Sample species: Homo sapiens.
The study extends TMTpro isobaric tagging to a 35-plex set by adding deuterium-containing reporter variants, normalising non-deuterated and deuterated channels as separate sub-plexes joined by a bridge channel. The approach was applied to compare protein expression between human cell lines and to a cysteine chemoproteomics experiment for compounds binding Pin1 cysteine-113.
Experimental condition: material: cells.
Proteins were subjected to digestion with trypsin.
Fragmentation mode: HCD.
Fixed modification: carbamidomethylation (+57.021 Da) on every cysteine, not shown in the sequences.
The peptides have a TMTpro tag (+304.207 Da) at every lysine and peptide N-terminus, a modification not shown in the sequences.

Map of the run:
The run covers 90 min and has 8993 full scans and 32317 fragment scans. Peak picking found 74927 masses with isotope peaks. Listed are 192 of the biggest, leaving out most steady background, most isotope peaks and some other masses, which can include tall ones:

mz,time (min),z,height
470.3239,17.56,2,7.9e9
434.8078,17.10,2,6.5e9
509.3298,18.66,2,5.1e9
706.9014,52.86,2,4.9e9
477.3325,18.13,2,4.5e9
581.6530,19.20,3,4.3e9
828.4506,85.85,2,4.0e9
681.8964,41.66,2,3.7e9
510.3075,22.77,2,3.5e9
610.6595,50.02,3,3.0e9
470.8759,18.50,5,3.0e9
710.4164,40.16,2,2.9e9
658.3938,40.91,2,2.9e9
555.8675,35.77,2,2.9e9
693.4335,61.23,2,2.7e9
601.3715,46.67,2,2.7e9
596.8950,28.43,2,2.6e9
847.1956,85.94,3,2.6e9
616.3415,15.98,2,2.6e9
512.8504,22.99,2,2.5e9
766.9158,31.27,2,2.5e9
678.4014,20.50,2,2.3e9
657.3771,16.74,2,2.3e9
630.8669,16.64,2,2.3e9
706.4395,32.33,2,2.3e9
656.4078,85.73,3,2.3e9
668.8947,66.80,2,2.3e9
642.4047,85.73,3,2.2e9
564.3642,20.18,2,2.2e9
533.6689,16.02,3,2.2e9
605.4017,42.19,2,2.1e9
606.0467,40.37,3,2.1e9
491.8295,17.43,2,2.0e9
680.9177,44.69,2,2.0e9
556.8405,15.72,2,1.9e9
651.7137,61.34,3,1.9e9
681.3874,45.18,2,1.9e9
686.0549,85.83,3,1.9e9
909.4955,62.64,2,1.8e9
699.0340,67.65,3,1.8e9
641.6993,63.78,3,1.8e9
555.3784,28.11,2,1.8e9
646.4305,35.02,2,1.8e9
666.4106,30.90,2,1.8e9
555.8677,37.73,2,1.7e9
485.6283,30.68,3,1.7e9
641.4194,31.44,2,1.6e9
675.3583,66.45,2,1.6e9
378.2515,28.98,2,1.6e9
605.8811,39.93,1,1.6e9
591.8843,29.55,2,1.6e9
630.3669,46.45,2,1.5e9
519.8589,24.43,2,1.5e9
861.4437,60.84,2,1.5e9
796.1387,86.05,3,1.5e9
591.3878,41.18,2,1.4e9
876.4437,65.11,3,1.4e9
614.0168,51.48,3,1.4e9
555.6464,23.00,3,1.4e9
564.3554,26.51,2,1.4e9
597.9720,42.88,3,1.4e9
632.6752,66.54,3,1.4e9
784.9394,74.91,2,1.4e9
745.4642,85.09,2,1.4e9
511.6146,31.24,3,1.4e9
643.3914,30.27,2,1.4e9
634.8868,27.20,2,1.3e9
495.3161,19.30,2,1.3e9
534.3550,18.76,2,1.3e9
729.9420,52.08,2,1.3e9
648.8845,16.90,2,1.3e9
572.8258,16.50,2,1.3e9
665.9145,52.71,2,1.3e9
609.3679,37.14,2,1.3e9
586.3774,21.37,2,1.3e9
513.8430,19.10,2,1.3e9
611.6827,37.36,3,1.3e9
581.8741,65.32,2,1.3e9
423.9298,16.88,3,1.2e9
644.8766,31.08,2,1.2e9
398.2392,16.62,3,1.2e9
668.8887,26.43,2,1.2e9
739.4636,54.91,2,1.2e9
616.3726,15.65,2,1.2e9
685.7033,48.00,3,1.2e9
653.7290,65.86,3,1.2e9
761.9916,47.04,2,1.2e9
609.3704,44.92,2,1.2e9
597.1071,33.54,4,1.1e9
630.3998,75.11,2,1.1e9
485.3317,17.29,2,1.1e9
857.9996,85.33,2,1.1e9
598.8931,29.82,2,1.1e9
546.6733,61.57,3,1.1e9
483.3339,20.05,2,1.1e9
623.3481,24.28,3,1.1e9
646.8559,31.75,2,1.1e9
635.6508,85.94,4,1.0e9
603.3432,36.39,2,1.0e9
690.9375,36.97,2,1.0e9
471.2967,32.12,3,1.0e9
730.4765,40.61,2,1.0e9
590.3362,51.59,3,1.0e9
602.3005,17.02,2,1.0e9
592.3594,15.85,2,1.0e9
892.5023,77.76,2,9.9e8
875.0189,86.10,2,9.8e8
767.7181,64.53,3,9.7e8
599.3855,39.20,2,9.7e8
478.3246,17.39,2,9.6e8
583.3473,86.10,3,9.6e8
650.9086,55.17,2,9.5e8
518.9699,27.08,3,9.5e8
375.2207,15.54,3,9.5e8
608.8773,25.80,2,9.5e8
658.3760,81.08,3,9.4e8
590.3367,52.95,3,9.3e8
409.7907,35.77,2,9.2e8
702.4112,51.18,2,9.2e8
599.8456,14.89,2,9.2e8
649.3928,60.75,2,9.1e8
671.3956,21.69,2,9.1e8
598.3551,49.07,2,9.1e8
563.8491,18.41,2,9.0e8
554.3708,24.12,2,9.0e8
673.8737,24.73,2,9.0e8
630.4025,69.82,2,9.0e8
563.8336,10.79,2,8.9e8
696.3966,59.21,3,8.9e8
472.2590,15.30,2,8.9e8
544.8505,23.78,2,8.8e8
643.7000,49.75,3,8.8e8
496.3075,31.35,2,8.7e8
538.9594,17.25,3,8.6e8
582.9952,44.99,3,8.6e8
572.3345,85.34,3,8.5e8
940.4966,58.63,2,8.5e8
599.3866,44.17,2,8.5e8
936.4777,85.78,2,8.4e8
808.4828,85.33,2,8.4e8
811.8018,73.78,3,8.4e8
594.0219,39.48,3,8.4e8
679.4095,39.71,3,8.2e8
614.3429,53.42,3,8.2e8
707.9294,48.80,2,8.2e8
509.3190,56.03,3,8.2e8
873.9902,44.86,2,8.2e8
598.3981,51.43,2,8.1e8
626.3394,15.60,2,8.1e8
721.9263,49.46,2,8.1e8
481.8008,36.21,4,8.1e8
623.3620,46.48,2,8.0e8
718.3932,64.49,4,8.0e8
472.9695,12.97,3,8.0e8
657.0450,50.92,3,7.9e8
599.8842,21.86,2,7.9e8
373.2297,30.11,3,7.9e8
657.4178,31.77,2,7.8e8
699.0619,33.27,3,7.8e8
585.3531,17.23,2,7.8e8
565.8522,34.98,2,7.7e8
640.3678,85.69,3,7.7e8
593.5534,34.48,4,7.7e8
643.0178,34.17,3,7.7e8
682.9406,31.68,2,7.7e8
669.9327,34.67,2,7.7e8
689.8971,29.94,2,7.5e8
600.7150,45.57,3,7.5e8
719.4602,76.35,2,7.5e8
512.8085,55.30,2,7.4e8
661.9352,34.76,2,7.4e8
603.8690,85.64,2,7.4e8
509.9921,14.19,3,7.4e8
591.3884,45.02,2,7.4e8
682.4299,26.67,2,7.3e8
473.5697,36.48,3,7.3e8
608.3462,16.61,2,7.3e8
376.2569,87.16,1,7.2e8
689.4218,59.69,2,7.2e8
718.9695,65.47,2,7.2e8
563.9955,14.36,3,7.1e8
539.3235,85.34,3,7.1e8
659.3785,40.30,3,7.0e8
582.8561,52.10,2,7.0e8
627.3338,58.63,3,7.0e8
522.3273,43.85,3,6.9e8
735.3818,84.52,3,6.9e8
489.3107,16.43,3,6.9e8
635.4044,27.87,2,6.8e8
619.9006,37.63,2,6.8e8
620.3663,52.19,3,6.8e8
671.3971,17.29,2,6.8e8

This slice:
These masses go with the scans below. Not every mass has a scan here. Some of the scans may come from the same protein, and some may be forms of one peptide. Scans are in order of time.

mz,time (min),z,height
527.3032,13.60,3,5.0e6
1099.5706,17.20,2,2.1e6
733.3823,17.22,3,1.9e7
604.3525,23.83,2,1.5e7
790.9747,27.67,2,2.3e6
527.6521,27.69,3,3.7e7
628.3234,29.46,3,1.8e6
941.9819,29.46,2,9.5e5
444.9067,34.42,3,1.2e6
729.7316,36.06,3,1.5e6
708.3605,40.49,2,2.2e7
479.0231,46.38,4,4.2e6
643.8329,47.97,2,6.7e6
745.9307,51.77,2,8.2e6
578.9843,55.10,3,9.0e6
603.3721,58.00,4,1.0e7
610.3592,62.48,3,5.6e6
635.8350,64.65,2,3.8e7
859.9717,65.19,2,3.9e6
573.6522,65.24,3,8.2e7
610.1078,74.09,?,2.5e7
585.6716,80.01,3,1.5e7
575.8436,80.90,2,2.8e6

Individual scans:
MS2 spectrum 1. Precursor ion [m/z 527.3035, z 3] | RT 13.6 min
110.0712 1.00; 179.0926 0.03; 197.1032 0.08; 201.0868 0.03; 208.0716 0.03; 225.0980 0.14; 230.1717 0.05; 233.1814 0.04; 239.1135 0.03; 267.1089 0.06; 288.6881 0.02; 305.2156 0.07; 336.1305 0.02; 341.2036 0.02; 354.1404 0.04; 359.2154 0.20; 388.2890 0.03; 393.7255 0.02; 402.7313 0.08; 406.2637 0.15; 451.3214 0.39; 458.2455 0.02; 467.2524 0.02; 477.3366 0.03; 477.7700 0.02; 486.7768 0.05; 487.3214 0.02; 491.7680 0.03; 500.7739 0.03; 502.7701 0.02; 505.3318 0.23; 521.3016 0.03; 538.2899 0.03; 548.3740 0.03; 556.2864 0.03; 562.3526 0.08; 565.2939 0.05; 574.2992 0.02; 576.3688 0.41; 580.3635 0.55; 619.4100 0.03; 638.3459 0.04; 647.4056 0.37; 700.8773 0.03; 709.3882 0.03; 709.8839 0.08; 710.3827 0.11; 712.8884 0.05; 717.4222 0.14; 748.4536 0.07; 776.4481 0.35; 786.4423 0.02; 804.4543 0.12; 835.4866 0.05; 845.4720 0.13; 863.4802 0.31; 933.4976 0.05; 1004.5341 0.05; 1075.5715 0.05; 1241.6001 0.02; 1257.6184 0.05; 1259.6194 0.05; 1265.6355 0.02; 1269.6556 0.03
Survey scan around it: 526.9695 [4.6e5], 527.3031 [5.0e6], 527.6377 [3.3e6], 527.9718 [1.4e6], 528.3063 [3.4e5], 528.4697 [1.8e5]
First choice: TVAAESHEK, 99%
Labelled peaks: {"110.0712": "immonium H", "197.1032": "internal SH-CO", "201.0868": "internal AE", "225.0980": "internal SH", "239.1135": "internal HE-CO", "267.1089": "internal HE", "305.2156": "tag ion", "336.1305": "internal ESH-H2O", "354.1404": "internal ESH", "359.2154": "y3²⁺", "393.7255": "y4-H2O²⁺", "402.7313": "y4²⁺", "406.2637": "b1", "451.3214": "y1", "458.2455": "y5-H2O²⁺", "467.2524": "y5²⁺", "477.3366": "a2", "487.3214": "b2-H2O", "491.7680": "b7-H2O²⁺", "500.7739": "b7²⁺", "502.7701": "y6²⁺", "505.3318": "b2", "521.3016": "precursor-H2O³⁺", "538.2899": "y7²⁺", "548.3740": "a3", "556.2864": "b8-H2O²⁺", "562.3526": "y2-H2O", "565.2939": "b8²⁺", "576.3688": "b3", "580.3635": "y2", "619.4100": "a4", "647.4056": "b4", "717.4222": "y3", "748.4536": "a5", "776.4481": "b5", "786.4423": "y4-H2O", "804.4543": "y4", "835.4866": "a6", "845.4720": "b6-H2O", "863.4802": "b6", "933.4976": "y5", "1004.5341": "y6", "1075.5715": "y7"}

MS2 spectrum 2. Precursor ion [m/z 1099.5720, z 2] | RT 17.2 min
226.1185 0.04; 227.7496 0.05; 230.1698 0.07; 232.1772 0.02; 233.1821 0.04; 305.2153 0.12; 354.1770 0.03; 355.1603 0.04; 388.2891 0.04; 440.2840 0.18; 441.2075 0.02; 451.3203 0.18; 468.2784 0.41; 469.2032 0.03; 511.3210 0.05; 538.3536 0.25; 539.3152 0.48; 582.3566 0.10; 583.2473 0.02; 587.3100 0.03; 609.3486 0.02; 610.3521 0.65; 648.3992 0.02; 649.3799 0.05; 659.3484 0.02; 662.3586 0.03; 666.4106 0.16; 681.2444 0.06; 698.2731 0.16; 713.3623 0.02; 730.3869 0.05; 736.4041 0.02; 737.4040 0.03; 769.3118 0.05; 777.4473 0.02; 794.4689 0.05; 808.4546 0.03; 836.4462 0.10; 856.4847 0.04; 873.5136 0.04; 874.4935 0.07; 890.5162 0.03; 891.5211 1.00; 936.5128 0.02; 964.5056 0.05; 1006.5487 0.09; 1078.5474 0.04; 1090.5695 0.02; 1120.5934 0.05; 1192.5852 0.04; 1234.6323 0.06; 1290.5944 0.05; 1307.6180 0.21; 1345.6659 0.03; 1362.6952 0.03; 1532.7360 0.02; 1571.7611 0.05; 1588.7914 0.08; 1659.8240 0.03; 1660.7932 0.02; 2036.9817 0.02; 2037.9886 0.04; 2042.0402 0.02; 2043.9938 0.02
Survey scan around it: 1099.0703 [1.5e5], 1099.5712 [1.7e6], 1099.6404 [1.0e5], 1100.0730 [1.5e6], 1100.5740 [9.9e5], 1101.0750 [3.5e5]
First choice: YAAPEQNNDPQQSK, 99%
Labelled peaks: {"226.1185": "internal PQ", "305.2153": "tag ion", "354.1770": "internal PQQ", "355.1603": "internal PEQ", "440.2840": "a1", "441.2075": "internal PQQS", "451.3203": "y1", "468.2784": "b1", "469.2032": "internal PEQN", "511.3210": "a2", "538.3536": "y2", "539.3152": "b2", "582.3566": "a3", "583.2473": "internal PEQNN", "610.3521": "b3", "648.3992": "y3-H2O", "649.3799": "y3-NH3", "666.4106": "y3", "698.2731": "internal PEQNND", "777.4473": "y4-NH3", "794.4689": "y4", "808.4546": "a5", "836.4462": "b5", "873.5136": "y5-H2O", "874.4935": "y5-NH3", "891.5211": "y5", "936.5128": "a6", "964.5056": "b6", "1006.5487": "y6", "1078.5474": "b7", "1090.5695": "precursor-H2O²⁺", "1120.5934": "y7", "1192.5852": "b8", "1234.6323": "y8", "1290.5944": "b9-NH3", "1307.6180": "b9", "1345.6659": "y9-NH3", "1362.6952": "y9", "1532.7360": "b11", "1571.7611": "y11-NH3", "1588.7914": "y11", "1659.8240": "y12", "1660.7932": "b12"}

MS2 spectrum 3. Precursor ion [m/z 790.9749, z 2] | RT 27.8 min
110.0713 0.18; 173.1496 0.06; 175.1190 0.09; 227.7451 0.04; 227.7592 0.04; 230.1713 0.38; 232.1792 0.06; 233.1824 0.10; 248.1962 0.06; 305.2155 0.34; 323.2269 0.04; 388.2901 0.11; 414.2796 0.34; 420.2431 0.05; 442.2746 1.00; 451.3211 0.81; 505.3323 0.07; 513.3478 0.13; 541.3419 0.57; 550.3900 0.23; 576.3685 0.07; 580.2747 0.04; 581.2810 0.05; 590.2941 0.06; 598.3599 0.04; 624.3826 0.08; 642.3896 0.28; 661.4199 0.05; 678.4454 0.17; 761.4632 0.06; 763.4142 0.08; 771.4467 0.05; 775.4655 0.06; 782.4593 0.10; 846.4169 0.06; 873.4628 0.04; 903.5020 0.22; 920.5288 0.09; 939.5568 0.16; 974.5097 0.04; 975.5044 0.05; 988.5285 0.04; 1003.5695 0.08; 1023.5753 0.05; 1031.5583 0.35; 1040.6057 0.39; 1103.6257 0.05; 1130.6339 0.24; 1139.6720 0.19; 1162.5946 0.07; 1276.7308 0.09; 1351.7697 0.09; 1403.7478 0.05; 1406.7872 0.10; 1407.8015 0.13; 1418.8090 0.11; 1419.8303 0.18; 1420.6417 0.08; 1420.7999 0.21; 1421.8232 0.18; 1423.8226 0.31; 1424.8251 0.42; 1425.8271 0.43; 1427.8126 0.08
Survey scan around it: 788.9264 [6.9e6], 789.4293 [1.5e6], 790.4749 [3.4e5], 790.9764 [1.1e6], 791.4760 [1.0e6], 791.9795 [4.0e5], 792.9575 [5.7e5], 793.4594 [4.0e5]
First choice: HVTFNQVK, 99%
Labelled peaks: {"110.0713": "immonium H", "305.2155": "tag ion", "414.2796": "a1", "442.2746": "b1", "451.3211": "y1", "513.3478": "a2", "541.3419": "b2", "550.3900": "y2", "624.3826": "b3-H2O", "642.3896": "b3", "661.4199": "y3-NH3", "678.4454": "y3", "771.4467": "b4-H2O", "775.4655": "y4-NH3", "782.4593": "precursor-NH3²⁺", "903.5020": "b5", "939.5568": "y5", "1003.5695": "a6", "1023.5753": "y6-NH3", "1031.5583": "b6", "1040.6057": "y6", "1130.6339": "b7", "1139.6720": "y7"}

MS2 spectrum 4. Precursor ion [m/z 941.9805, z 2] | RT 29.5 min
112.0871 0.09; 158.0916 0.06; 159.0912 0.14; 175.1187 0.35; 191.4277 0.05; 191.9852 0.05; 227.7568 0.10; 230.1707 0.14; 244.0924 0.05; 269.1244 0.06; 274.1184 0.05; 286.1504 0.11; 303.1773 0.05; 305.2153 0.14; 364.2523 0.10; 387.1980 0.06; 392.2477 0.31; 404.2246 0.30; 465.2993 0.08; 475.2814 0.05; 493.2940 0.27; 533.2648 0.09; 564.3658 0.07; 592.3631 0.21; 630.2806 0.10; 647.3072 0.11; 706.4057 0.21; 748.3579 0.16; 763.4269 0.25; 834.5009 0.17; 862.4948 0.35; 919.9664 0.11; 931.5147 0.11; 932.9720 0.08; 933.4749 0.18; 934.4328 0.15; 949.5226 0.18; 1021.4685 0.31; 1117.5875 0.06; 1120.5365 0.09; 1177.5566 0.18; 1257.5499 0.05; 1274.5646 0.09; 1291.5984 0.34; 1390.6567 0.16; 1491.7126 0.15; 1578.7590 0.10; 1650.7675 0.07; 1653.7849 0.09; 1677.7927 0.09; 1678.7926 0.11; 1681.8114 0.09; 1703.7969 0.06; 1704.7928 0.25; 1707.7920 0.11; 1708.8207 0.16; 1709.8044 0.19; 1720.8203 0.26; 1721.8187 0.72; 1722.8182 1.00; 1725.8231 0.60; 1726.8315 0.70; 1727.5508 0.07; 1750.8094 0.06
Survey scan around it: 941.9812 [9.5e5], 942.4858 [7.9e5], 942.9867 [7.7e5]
First choice: STVNGVSWTNETQR, 99%
Labelled peaks: {"112.0871": "immonium R-NH3", "158.0916": "y1-NH3", "159.0912": "immonium W", "175.1187": "y1", "244.0924": "internal NE", "274.1184": "internal SW", "286.1504": "y2-NH3", "303.1773": "y2", "305.2153": "tag ion", "364.2523": "a1", "387.1980": "y3-NH3", "392.2477": "b1", "404.2246": "y3", "465.2993": "a2", "475.2814": "b2-H2O", "493.2940": "b2", "533.2648": "y4", "564.3658": "a3", "592.3631": "b3", "630.2806": "y5-NH3", "647.3072": "y5", "706.4057": "b4", "748.3579": "y6", "763.4269": "b5", "834.5009": "a6", "862.4948": "b6", "931.5147": "b7-H2O", "932.9720": "precursor-H2O²⁺", "933.4749": "precursor-NH3²⁺", "934.4328": "y7", "949.5226": "b7", "1021.4685": "y8", "1117.5875": "b8-H2O", "1120.5365": "y9", "1177.5566": "y10", "1274.5646": "y11-NH3", "1291.5984": "y11", "1390.6567": "y12", "1491.7126": "y13"}

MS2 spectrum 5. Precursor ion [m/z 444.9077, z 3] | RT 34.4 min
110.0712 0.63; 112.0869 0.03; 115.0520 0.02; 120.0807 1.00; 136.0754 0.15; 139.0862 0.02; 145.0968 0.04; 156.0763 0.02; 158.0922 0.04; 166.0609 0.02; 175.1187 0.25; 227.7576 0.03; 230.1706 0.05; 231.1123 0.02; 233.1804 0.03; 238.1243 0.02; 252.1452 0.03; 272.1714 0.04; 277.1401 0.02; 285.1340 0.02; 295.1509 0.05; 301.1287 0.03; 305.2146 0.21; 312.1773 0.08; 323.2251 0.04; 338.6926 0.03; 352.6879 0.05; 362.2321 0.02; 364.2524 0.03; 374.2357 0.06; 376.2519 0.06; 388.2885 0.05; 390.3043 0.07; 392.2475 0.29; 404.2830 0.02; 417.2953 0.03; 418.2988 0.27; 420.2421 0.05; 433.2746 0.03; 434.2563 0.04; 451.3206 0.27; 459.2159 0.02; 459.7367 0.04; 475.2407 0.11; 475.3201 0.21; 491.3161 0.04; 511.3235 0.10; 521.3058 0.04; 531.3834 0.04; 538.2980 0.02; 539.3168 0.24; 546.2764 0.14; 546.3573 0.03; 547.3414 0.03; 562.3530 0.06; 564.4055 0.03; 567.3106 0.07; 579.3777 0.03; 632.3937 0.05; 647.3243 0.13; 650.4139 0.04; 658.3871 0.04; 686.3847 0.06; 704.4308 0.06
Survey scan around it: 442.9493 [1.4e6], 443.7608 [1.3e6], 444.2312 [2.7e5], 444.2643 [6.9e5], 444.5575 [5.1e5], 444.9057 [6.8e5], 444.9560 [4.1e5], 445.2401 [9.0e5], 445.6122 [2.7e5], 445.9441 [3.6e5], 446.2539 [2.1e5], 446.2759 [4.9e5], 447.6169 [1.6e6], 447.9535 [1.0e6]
First choice: SFFTAYHR, 99%
Labelled peaks: {"110.0712": "immonium H", "112.0869": "immonium R-NH3", "120.0807": "immonium F", "136.0754": "immonium Y", "158.0922": "y1-NH3", "175.1187": "y1", "238.1243": "y3²⁺", "295.1509": "y2-NH3", "301.1287": "internal YH", "305.2146": "tag ion", "312.1773": "y2", "364.2524": "a1", "392.2475": "b1", "475.2407": "y3", "511.3235": "a2", "521.3058": "b2-H2O", "539.3168": "b2", "546.2764": "y4", "647.3243": "y5", "658.3871": "a3", "686.3847": "b3"}

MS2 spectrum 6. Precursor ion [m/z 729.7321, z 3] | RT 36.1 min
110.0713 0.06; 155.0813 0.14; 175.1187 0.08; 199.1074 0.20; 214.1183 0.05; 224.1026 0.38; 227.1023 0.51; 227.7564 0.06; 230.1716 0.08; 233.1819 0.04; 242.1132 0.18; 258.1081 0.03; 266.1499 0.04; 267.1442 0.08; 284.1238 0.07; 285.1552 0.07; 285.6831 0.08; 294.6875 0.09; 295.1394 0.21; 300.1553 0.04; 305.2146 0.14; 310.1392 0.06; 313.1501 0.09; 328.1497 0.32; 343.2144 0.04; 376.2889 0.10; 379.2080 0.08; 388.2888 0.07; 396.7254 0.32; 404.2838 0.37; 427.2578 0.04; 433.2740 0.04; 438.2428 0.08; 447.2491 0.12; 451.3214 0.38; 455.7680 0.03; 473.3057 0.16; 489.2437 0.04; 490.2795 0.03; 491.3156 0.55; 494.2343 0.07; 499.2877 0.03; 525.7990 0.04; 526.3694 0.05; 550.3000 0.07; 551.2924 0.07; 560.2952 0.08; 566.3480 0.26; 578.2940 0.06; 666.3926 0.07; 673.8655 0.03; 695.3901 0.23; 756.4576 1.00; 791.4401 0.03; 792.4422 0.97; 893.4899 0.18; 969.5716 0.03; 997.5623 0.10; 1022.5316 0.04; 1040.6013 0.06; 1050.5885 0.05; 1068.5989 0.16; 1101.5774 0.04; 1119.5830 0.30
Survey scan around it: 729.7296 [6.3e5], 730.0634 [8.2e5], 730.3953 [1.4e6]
First choice: VSPPAPGSAPETPEDK, 99%
Labelled peaks: {"155.0813": "internal PG", "199.1074": "internal TP", "224.1026": "internal PGS-H2O", "227.1023": "internal PE", "242.1132": "internal PGS", "266.1499": "internal PPA", "305.2146": "tag ion", "310.1392": "internal PET-H2O", "313.1501": "internal APGS", "328.1497": "internal PET", "376.2889": "a1", "396.7254": "y4²⁺", "404.2838": "b1", "438.2428": "y5-H2O²⁺", "447.2491": "y5²⁺", "451.3214": "y1", "473.3057": "b2-H2O", "491.3156": "b2", "551.2924": "y7-H2O²⁺", "560.2952": "y7²⁺", "566.3480": "y2", "695.3901": "y3", "756.4576": "b5", "792.4422": "y4", "893.4899": "y5", "969.5716": "a8", "997.5623": "b8", "1022.5316": "y6", "1040.6013": "a9", "1050.5885": "b9-H2O", "1068.5989": "b9", "1101.5774": "y7-H2O", "1119.5830": "y7"}

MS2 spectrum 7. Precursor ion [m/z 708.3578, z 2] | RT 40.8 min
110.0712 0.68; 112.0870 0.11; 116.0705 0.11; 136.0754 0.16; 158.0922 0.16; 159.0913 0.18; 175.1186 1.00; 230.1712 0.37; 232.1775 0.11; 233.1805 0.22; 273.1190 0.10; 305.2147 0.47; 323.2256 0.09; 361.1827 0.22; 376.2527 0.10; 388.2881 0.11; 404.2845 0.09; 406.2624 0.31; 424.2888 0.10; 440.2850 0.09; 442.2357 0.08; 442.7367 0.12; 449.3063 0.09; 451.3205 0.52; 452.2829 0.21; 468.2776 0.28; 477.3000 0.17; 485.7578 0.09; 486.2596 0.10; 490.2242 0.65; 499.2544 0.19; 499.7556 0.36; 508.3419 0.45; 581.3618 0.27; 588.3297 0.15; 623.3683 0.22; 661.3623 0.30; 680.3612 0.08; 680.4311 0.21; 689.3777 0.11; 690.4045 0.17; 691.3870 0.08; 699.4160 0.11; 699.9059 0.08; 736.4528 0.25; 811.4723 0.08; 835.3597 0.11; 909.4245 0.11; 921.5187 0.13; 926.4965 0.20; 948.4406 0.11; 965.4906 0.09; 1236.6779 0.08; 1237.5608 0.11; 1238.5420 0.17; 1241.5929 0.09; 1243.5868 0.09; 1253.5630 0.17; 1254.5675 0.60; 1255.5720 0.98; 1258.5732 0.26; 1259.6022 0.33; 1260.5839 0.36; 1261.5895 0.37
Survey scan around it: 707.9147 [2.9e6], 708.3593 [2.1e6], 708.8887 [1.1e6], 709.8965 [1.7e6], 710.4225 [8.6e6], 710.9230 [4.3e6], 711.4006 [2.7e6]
First choice: YLVMDEADR, 90%
Labelled peaks: {"112.0870": "immonium R-NH3", "136.0754": "immonium Y", "158.0922": "y1-NH3", "175.1186": "y1", "273.1190": "y2-NH3", "305.2147": "tag ion", "361.1827": "y3", "440.2850": "a1", "468.2776": "b1", "490.2242": "y4", "581.3618": "b2", "680.4311": "b3", "811.4723": "b4", "835.3597": "y7", "926.4965": "b5", "948.4406": "y8", "1241.5929": "b8"}

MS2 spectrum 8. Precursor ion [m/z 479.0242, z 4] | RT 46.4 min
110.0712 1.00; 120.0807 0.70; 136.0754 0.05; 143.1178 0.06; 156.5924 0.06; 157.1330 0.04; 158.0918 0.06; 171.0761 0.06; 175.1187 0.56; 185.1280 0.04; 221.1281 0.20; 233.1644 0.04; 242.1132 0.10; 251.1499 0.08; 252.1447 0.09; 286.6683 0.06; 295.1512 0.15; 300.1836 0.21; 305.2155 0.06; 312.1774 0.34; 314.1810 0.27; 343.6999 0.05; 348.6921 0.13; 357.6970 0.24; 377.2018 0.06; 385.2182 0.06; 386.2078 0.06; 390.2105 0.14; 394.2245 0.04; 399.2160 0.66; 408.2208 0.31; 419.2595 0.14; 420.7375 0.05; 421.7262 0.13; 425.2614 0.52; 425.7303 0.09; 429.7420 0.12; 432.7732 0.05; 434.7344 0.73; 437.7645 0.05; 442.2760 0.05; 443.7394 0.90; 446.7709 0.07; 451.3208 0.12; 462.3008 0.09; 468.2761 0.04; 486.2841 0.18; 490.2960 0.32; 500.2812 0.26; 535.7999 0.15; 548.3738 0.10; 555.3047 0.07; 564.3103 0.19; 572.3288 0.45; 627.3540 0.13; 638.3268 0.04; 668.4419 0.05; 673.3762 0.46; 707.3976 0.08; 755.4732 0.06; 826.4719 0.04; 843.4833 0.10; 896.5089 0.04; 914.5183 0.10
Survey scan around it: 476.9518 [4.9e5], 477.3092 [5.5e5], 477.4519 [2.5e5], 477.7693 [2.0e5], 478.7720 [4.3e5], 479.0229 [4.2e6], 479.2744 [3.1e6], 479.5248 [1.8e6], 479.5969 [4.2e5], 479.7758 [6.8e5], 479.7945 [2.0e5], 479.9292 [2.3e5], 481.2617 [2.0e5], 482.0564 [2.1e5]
First choice: NAHSTAIAGLTFLHR, 99%
Labelled peaks: {"110.0712": "immonium H", "120.0807": "immonium F", "156.5924": "y2²⁺", "157.1330": "internal AI-CO", "158.0918": "y1-NH3", "175.1187": "y1", "185.1280": "internal AI", "251.1499": "internal LH", "286.6683": "y4²⁺", "295.1512": "y2-NH3", "305.2155": "tag ion", "312.1774": "y2", "314.1810": "b3²⁺", "348.6921": "b4-H2O²⁺", "357.6970": "b4²⁺", "385.2182": "y6-NH3²⁺", "399.2160": "b5-H2O²⁺", "408.2208": "b5²⁺", "419.2595": "b1", "425.2614": "y3", "434.7344": "b6-H2O²⁺", "443.7394": "b6²⁺", "462.3008": "a2", "490.2960": "b2", "500.2812": "b7²⁺", "535.7999": "b8²⁺", "555.3047": "y4-NH3", "564.3103": "b9²⁺", "572.3288": "y4", "627.3540": "b3", "673.3762": "y5", "843.4833": "y7", "896.5089": "y8-H2O", "914.5183": "y8"}

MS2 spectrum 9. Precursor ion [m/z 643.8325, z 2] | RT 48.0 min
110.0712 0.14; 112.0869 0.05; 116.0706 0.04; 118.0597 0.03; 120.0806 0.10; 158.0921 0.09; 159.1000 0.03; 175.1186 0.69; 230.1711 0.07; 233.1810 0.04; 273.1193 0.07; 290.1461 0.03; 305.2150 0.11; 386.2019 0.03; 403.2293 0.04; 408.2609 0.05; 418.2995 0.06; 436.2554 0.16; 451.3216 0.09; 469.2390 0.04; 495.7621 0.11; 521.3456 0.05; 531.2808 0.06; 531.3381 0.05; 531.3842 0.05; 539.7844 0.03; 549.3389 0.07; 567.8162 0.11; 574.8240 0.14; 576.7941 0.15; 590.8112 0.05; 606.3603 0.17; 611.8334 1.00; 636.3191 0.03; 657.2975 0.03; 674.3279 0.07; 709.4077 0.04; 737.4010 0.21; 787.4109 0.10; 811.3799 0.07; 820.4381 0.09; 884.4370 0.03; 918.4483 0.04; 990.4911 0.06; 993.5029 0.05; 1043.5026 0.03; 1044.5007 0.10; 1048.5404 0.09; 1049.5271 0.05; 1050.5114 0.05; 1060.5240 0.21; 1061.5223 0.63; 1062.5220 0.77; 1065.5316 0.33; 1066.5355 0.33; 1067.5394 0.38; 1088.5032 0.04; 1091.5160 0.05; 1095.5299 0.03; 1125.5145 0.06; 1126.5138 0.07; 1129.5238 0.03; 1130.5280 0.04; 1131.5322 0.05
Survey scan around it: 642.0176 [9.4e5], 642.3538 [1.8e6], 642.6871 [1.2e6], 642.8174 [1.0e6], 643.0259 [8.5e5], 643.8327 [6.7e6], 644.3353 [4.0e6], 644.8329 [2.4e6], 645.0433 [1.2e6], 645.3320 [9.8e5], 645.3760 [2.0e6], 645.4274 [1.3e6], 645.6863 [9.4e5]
First choice: MIGMM(+15.99)LDR, 95%
Labelled peaks: {"112.0869": "immonium R-NH3", "158.0921": "y1-NH3", "175.1186": "y1", "273.1193": "y2-NH3", "290.1461": "y2", "305.2150": "tag ion", "386.2019": "y3-NH3", "403.2293": "y3", "408.2609": "a1", "436.2554": "b1", "521.3456": "a2", "549.3389": "b2", "606.3603": "b3", "611.8334": "precursor-CH4SO²⁺", "674.3279": "y6-CH4SO", "709.4077": "a4", "737.4010": "b4", "787.4109": "y7-CH4SO", "820.4381": "b5-CH4SO", "884.4370": "b5"}

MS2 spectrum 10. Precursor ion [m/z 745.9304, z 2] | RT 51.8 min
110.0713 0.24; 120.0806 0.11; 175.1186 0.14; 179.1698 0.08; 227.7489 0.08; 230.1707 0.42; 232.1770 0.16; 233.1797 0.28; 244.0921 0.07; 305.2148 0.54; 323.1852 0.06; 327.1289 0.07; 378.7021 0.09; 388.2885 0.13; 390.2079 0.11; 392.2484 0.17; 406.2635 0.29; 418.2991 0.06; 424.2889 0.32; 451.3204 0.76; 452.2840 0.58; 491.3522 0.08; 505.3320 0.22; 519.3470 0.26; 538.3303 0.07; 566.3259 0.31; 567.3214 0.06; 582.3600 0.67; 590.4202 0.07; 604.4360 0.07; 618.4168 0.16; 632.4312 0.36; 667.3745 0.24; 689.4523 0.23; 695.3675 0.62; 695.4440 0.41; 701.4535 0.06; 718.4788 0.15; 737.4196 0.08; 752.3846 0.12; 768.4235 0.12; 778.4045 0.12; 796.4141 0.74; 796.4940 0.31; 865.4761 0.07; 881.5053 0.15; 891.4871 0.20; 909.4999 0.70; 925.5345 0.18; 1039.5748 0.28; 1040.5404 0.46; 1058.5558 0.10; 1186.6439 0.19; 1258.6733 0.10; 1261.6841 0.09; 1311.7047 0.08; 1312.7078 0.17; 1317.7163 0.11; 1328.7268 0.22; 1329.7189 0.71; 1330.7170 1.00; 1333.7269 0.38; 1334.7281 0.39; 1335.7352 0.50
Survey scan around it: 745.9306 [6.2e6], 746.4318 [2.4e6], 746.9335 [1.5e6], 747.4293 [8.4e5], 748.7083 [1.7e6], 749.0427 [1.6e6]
First choice: FNETLMK, 99%
Labelled peaks: {"120.0806": "immonium F", "244.0921": "internal NE", "305.2148": "tag ion", "424.2889": "a1", "451.3204": "y1", "452.2840": "b1", "538.3303": "a2", "566.3259": "b2", "582.3600": "y2", "667.3745": "a3", "695.3675": "b3", "695.4440": "y3", "737.4196": "precursor-NH3²⁺", "768.4235": "a4", "778.4045": "b4-H2O", "796.4141": "b4", "796.4940": "y4", "881.5053": "a5", "891.4871": "b5-H2O", "909.4999": "b5", "925.5345": "y5", "1039.5748": "y6", "1040.5404": "b6"}

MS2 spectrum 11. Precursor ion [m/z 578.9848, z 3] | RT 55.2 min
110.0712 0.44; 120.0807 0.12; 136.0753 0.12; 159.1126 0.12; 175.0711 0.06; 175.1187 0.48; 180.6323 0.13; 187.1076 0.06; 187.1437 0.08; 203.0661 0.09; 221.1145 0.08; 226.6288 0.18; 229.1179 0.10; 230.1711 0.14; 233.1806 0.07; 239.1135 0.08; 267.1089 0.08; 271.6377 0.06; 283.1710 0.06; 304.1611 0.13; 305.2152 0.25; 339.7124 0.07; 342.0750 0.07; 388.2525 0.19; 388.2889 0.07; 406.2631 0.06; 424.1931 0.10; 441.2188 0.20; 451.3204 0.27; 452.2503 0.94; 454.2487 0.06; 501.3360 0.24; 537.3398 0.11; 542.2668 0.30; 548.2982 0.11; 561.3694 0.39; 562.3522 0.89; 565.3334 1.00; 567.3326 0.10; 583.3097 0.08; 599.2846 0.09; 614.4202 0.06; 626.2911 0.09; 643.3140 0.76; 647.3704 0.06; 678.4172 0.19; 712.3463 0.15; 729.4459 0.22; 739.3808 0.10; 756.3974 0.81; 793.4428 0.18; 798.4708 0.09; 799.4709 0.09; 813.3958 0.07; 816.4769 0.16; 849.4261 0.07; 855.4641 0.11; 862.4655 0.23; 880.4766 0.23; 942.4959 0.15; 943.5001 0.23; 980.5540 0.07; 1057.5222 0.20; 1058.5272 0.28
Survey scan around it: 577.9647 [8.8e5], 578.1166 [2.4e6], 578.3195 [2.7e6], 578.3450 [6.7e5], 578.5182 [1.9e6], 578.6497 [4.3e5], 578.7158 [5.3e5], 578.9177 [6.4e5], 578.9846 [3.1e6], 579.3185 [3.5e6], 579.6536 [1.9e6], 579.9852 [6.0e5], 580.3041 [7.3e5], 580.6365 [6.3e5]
First choice: M(+15.99)LLDSVLTTHER, 99%
Labelled peaks: {"110.0712": "immonium H", "159.1126": "internal SV-CO", "175.0711": "internal DS-CO", "175.1187": "y1", "187.1076": "internal SV", "203.0661": "internal DS", "221.1145": "y3²⁺", "229.1179": "internal LD", "239.1135": "internal TH", "267.1089": "internal HE", "271.6377": "y4²⁺", "304.1611": "y2", "305.2152": "tag ion", "424.1931": "y3-NH3", "441.2188": "y3", "452.2503": "b1", "501.3360": "b2-CH4SO", "537.3398": "a2", "542.2668": "y4", "565.3334": "b2", "614.4202": "b3-CH4SO", "626.2911": "y5-NH3", "643.3140": "y5", "678.4172": "b3", "729.4459": "b4-CH4SO", "756.3974": "y6", "793.4428": "b4", "816.4769": "b5-CH4SO", "855.4641": "y7", "862.4655": "b5-H2O", "880.4766": "b5", "942.4959": "y8", "1057.5222": "y9"}

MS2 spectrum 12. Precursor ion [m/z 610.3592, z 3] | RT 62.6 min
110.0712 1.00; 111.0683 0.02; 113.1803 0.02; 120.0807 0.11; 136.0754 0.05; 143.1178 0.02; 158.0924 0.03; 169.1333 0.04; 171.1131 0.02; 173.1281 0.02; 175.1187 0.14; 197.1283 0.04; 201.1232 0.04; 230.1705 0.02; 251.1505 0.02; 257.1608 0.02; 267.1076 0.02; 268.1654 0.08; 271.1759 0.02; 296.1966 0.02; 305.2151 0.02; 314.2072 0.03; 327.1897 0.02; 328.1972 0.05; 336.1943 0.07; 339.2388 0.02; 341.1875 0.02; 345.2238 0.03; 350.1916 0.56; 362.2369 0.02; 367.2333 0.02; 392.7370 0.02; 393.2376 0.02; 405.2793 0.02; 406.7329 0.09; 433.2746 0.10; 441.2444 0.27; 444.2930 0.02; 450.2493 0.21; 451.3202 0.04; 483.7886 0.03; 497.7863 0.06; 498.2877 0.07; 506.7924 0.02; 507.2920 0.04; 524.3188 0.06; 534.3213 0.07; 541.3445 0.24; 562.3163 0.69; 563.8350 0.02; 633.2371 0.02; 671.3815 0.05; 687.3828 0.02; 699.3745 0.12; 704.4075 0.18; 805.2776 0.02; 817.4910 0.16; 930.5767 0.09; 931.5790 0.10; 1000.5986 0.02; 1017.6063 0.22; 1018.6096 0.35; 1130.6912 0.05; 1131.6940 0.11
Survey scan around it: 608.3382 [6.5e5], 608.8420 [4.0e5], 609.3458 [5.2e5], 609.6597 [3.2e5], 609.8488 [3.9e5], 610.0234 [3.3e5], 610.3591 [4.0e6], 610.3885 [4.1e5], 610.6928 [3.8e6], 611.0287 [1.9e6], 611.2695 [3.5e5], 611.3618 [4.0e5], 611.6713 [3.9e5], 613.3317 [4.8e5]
First choice: GAEHLSLLYPVAVR, 99%
Labelled peaks: {"110.0712": "immonium H", "136.0754": "immonium Y", "143.1178": "internal VA-CO", "158.0924": "y1-NH3", "169.1333": "internal PV-CO", "171.1131": "internal VA", "173.1281": "internal LS-CO", "175.1187": "y1", "197.1283": "internal PV", "201.1232": "internal LS", "251.1505": "internal HL", "257.1608": "y2-NH3", "267.1076": "internal EH", "268.1654": "internal PVA", "271.1759": "y5²⁺", "296.1966": "internal LSL-H2O", "305.2151": "tag ion", "314.2072": "internal LSL", "328.1972": "y3-NH3", "341.1875": "b4-H2O²⁺", "345.2238": "y3", "350.1916": "b4²⁺", "362.2369": "b1", "367.2333": "internal PVAV", "405.2793": "a2", "406.7329": "b5²⁺", "433.2746": "b2", "441.2444": "b6-H2O²⁺", "444.2930": "y4", "450.2493": "b6²⁺", "497.7863": "b7-H2O²⁺", "498.2877": "b7-H2O²⁺ 13C", "506.7924": "b7²⁺", "524.3188": "y5-NH3", "534.3213": "a3", "541.3445": "y5", "562.3163": "b3", "671.3815": "a4", "687.3828": "y6-NH3", "699.3745": "b4", "704.4075": "y6", "817.4910": "y7", "930.5767": "y8", "1017.6063": "y9", "1130.6912": "y10"}

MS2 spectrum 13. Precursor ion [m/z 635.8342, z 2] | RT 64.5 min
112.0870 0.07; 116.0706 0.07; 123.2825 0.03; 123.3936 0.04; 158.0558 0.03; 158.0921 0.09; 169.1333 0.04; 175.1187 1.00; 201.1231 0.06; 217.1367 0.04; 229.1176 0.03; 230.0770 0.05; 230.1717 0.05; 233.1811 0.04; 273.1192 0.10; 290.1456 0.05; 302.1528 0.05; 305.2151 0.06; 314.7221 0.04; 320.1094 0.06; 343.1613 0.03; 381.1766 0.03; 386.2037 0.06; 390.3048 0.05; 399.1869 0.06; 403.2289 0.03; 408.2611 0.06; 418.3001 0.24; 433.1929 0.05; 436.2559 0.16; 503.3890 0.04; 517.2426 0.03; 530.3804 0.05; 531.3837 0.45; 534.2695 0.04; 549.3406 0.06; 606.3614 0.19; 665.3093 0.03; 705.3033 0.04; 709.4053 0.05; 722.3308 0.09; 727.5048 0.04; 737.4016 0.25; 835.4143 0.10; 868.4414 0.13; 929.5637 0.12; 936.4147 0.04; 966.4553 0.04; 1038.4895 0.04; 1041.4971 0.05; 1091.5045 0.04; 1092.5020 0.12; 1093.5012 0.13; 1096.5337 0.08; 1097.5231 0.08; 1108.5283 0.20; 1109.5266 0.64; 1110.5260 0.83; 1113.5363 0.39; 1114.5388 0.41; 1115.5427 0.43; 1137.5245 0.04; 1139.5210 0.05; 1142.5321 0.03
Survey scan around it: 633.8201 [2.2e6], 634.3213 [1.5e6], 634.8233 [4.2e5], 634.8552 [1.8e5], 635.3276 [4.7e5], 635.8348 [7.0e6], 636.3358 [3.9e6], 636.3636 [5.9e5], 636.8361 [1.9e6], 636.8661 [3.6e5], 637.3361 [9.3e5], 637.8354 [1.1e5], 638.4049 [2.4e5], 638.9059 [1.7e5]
Relative to scan 9, the neutral mass is about 16.00 Da lighter. Recurring here: that scan's b1, b2, b3, b4, y1, y2 and y3. Moved by the same mass: scan 9's b5 to 868.4414.
First choice: MIGMMLDR, 99%
Labelled peaks: {"112.0870": "immonium R-NH3", "158.0921": "y1-NH3", "175.1187": "y1", "273.1192": "y2-NH3", "290.1456": "y2", "302.1528": "internal IGM", "305.2151": "tag ion", "320.1094": "internal GMM", "386.2037": "y3-NH3", "403.2289": "y3", "408.2611": "a1", "433.1929": "internal IGMM", "436.2559": "b1", "517.2426": "y4-NH3", "534.2695": "y4", "549.3406": "b2", "606.3614": "b3", "665.3093": "y5", "705.3033": "y6-NH3", "709.4053": "a4", "722.3308": "y6", "737.4016": "b4", "835.4143": "y7", "868.4414": "b5"}

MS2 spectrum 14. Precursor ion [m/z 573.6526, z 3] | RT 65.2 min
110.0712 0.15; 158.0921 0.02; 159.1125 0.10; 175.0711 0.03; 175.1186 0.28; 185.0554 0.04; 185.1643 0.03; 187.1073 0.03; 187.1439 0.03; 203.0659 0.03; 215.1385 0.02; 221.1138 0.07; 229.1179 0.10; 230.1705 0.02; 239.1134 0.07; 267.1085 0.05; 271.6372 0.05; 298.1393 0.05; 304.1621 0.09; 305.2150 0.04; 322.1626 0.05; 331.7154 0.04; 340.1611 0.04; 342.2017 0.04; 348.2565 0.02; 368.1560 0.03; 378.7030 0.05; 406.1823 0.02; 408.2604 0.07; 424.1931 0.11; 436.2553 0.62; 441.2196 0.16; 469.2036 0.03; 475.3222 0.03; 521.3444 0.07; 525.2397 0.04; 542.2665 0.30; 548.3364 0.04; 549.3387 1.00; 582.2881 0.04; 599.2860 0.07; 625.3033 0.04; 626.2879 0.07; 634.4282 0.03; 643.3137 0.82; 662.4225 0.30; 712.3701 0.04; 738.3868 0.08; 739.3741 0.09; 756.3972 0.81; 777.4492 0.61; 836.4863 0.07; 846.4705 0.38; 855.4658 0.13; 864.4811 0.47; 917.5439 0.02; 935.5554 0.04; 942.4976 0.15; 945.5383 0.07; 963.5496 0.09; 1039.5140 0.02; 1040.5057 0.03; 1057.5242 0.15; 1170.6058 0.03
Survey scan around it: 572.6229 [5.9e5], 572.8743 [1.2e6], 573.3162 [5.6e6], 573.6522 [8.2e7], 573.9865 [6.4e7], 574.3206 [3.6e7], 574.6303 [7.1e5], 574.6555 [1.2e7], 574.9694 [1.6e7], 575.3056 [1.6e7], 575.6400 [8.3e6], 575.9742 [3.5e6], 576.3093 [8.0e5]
Against scan 11, the neutral mass is about 16.00 Da lighter. The peaks in common include scan 11's y3²⁺, y4, y4²⁺, y5, y6, y7, y8 and y9. Shifted by that mass: scan 11's b1 to 436.2553, b2 to 549.3387, b3 to 662.4225, b4 to 777.4492, b5 to 864.4811.
First choice: MLLDSVLTTHER, 99%
Labelled peaks: {"110.0712": "immonium H", "158.0921": "y1-NH3", "159.1125": "internal SV-CO", "175.0711": "internal DS-CO", "175.1186": "y1", "185.0554": "internal DS-H2O", "187.1073": "internal SV", "187.1439": "internal LT-CO", "203.0659": "internal DS", "215.1385": "internal LT", "221.1138": "y3²⁺", "229.1179": "internal LD", "239.1134": "internal TH", "267.1085": "internal HE", "271.6372": "y4²⁺", "304.1621": "y2", "305.2150": "tag ion", "322.1626": "y5²⁺", "340.1611": "internal TTH", "342.2017": "internal LLD", "368.1560": "internal THE", "378.7030": "y6²⁺", "408.2604": "a1", "424.1931": "y3-NH3", "436.2553": "b1", "441.2196": "y3", "469.2036": "internal TTHE", "521.3444": "a2", "525.2397": "y4-NH3", "542.2665": "y4", "549.3387": "b2", "625.3033": "y5-H2O", "626.2879": "y5-NH3", "634.4282": "a3", "643.3137": "y5", "662.4225": "b3", "738.3868": "y6-H2O", "739.3741": "y6-NH3", "756.3972": "y6", "777.4492": "b4", "836.4863": "a5", "846.4705": "b5-H2O", "855.4658": "y7", "864.4811": "b5", "935.5554": "a6", "942.4976": "y8", "945.5383": "b6-H2O", "963.5496": "b6", "1039.5140": "y9-H2O", "1040.5057": "y9-NH3", "1057.5242": "y9", "1170.6058": "y10"}

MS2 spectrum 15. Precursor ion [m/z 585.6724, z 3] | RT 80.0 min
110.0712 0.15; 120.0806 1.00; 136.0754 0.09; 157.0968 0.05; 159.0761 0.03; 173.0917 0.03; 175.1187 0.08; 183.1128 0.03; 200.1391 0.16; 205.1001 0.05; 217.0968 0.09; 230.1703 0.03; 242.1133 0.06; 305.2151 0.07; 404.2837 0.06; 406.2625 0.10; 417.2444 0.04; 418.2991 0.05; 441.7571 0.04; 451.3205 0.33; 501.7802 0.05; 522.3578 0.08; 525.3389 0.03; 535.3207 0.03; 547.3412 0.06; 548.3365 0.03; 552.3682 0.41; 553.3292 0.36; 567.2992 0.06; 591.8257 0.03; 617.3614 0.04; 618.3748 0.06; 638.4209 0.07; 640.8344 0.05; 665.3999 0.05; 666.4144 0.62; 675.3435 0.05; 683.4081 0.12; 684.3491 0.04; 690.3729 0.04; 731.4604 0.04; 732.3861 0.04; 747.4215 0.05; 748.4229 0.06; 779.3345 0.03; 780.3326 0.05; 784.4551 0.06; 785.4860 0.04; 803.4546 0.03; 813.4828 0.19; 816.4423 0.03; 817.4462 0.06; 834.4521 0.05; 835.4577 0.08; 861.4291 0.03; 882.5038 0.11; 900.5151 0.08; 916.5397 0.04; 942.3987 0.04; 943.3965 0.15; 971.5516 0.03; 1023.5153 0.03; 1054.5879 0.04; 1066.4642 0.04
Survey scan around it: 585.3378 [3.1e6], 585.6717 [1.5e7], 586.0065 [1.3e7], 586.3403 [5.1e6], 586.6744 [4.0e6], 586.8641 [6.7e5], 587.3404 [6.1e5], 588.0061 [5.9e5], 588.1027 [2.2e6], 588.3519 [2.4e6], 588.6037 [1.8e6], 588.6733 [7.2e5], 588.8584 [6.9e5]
First choice: TFLFSATMTK, 99%
Labelled peaks: {"120.0806": "immonium F", "159.0761": "internal SA", "173.0917": "internal AT", "305.2151": "tag ion", "406.2625": "b1", "451.3205": "y1", "525.3389": "a2", "535.3207": "b2-H2O", "552.3682": "y2", "553.3292": "b2", "638.4209": "a3", "665.3999": "y3-H2O", "666.4144": "b3", "683.4081": "y3", "784.4551": "y4", "785.4860": "a4", "813.4828": "b4", "882.5038": "b5-H2O", "900.5151": "b5", "971.5516": "b6", "1054.5879": "b7-H2O"}

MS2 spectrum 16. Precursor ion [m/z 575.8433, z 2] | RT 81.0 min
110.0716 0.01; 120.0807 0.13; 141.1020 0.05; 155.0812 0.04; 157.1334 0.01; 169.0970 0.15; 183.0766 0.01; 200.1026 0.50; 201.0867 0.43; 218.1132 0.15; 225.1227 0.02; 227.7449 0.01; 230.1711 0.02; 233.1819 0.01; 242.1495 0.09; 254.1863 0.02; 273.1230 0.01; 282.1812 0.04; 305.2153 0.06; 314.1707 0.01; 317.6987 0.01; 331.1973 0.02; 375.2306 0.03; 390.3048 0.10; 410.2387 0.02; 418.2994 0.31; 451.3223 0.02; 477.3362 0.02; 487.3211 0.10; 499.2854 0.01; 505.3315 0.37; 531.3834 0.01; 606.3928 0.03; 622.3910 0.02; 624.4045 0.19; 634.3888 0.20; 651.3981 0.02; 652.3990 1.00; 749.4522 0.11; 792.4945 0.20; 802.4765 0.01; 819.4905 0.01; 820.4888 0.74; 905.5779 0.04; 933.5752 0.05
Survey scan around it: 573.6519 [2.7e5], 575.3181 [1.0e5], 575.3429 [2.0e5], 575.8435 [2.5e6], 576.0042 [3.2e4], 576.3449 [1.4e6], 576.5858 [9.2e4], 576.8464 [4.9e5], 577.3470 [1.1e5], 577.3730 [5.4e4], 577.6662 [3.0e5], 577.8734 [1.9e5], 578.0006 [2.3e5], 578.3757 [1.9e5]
First choice: ISFPAIQA, 99%
Labelled peaks: {"120.0807": "immonium F", "141.1020": "internal PA-CO", "169.0970": "internal PA", "200.1026": "y2-H2O", "201.0867": "y2-NH3", "218.1132": "y2", "242.1495": "internal IQ", "282.1812": "internal PAI", "305.2153": "tag ion", "314.1707": "y3-NH3", "331.1973": "y3", "390.3048": "a1", "410.2387": "internal PAIQ", "418.2994": "b1", "477.3362": "a2", "487.3211": "b2-H2O", "499.2854": "y5", "505.3315": "b2", "624.4045": "a3", "634.3888": "b3-H2O", "652.3990": "b3", "749.4522": "b4", "792.4945": "a5", "802.4765": "b5-H2O", "820.4888": "b5", "905.5779": "a6", "933.5752": "b6"}

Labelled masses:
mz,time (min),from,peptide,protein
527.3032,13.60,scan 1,TVAAESHEK,MYO9B
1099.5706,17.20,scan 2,YAAPEQNNDPQQSK,WDR36
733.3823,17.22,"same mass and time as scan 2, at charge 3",YAAPEQNNDPQQSK,WDR36
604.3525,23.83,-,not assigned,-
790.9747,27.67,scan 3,HVTFNQVK,WARS1
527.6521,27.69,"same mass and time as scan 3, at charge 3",HVTFNQVK,WARS1
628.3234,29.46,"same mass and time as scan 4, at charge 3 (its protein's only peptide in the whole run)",STVNGVSWTNETQR,NCOA3 (rests on one peptide)
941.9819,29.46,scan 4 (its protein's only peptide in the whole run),STVNGVSWTNETQR,NCOA3 (rests on one peptide)
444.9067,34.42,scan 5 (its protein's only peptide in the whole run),SFFTAYHR,FN3K (rests on one peptide)
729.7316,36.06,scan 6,VSPPAPGSAPETPEDK,MYO9B
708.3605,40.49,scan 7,YLVMDEADR,DDX47
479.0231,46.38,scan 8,NAHSTAIAGLTFLHR,WDR36
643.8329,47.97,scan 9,MIGMM(+15.99)LDR,WDR36
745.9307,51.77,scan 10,FNETLMK,WDR36
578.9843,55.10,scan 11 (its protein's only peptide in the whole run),M(+15.99)LLDSVLTTHER,MRPL48 (rests on one peptide)
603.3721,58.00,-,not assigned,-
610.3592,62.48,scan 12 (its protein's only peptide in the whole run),GAEHLSLLYPVAVR,SHB (rests on one peptide)
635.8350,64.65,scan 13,MIGMMLDR,WDR36
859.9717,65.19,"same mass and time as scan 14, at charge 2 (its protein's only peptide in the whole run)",MLLDSVLTTHER,MRPL48 (rests on one peptide)
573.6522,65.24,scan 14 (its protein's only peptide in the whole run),MLLDSVLTTHER,MRPL48 (rests on one peptide)
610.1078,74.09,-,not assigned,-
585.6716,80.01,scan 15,TFLFSATMTK,DDX47
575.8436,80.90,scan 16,ISFPAIQA,WARS1

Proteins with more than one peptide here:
- Scans 1 and 6: 2 peptides of Unconventional myosin-IXb (MYO9B, Q13459). These scans cover residues 1132-1140 and 1260-1275 of its 2157 residues.
- Scans 2, 8, 9, 10 and 13: 4 peptides of WD repeat-containing protein 36 (WDR36, Q8NI36). These scans cover residues 222-228, 274-288, 745-758 and 823-830 of its 895 residues.
- Scans 3 and 16: 2 peptides of Tryptophan--tRNA ligase, cytoplasmic (WARS1, P23381). These scans cover residues 257-264 and 278-285 of its 471 residues.
- Scans 7 and 15: 2 peptides of Probable ATP-dependent RNA helicase DDX47 (DDX47, Q9H0S4). These scans cover residues 170-178 and 201-210 of its 455 residues.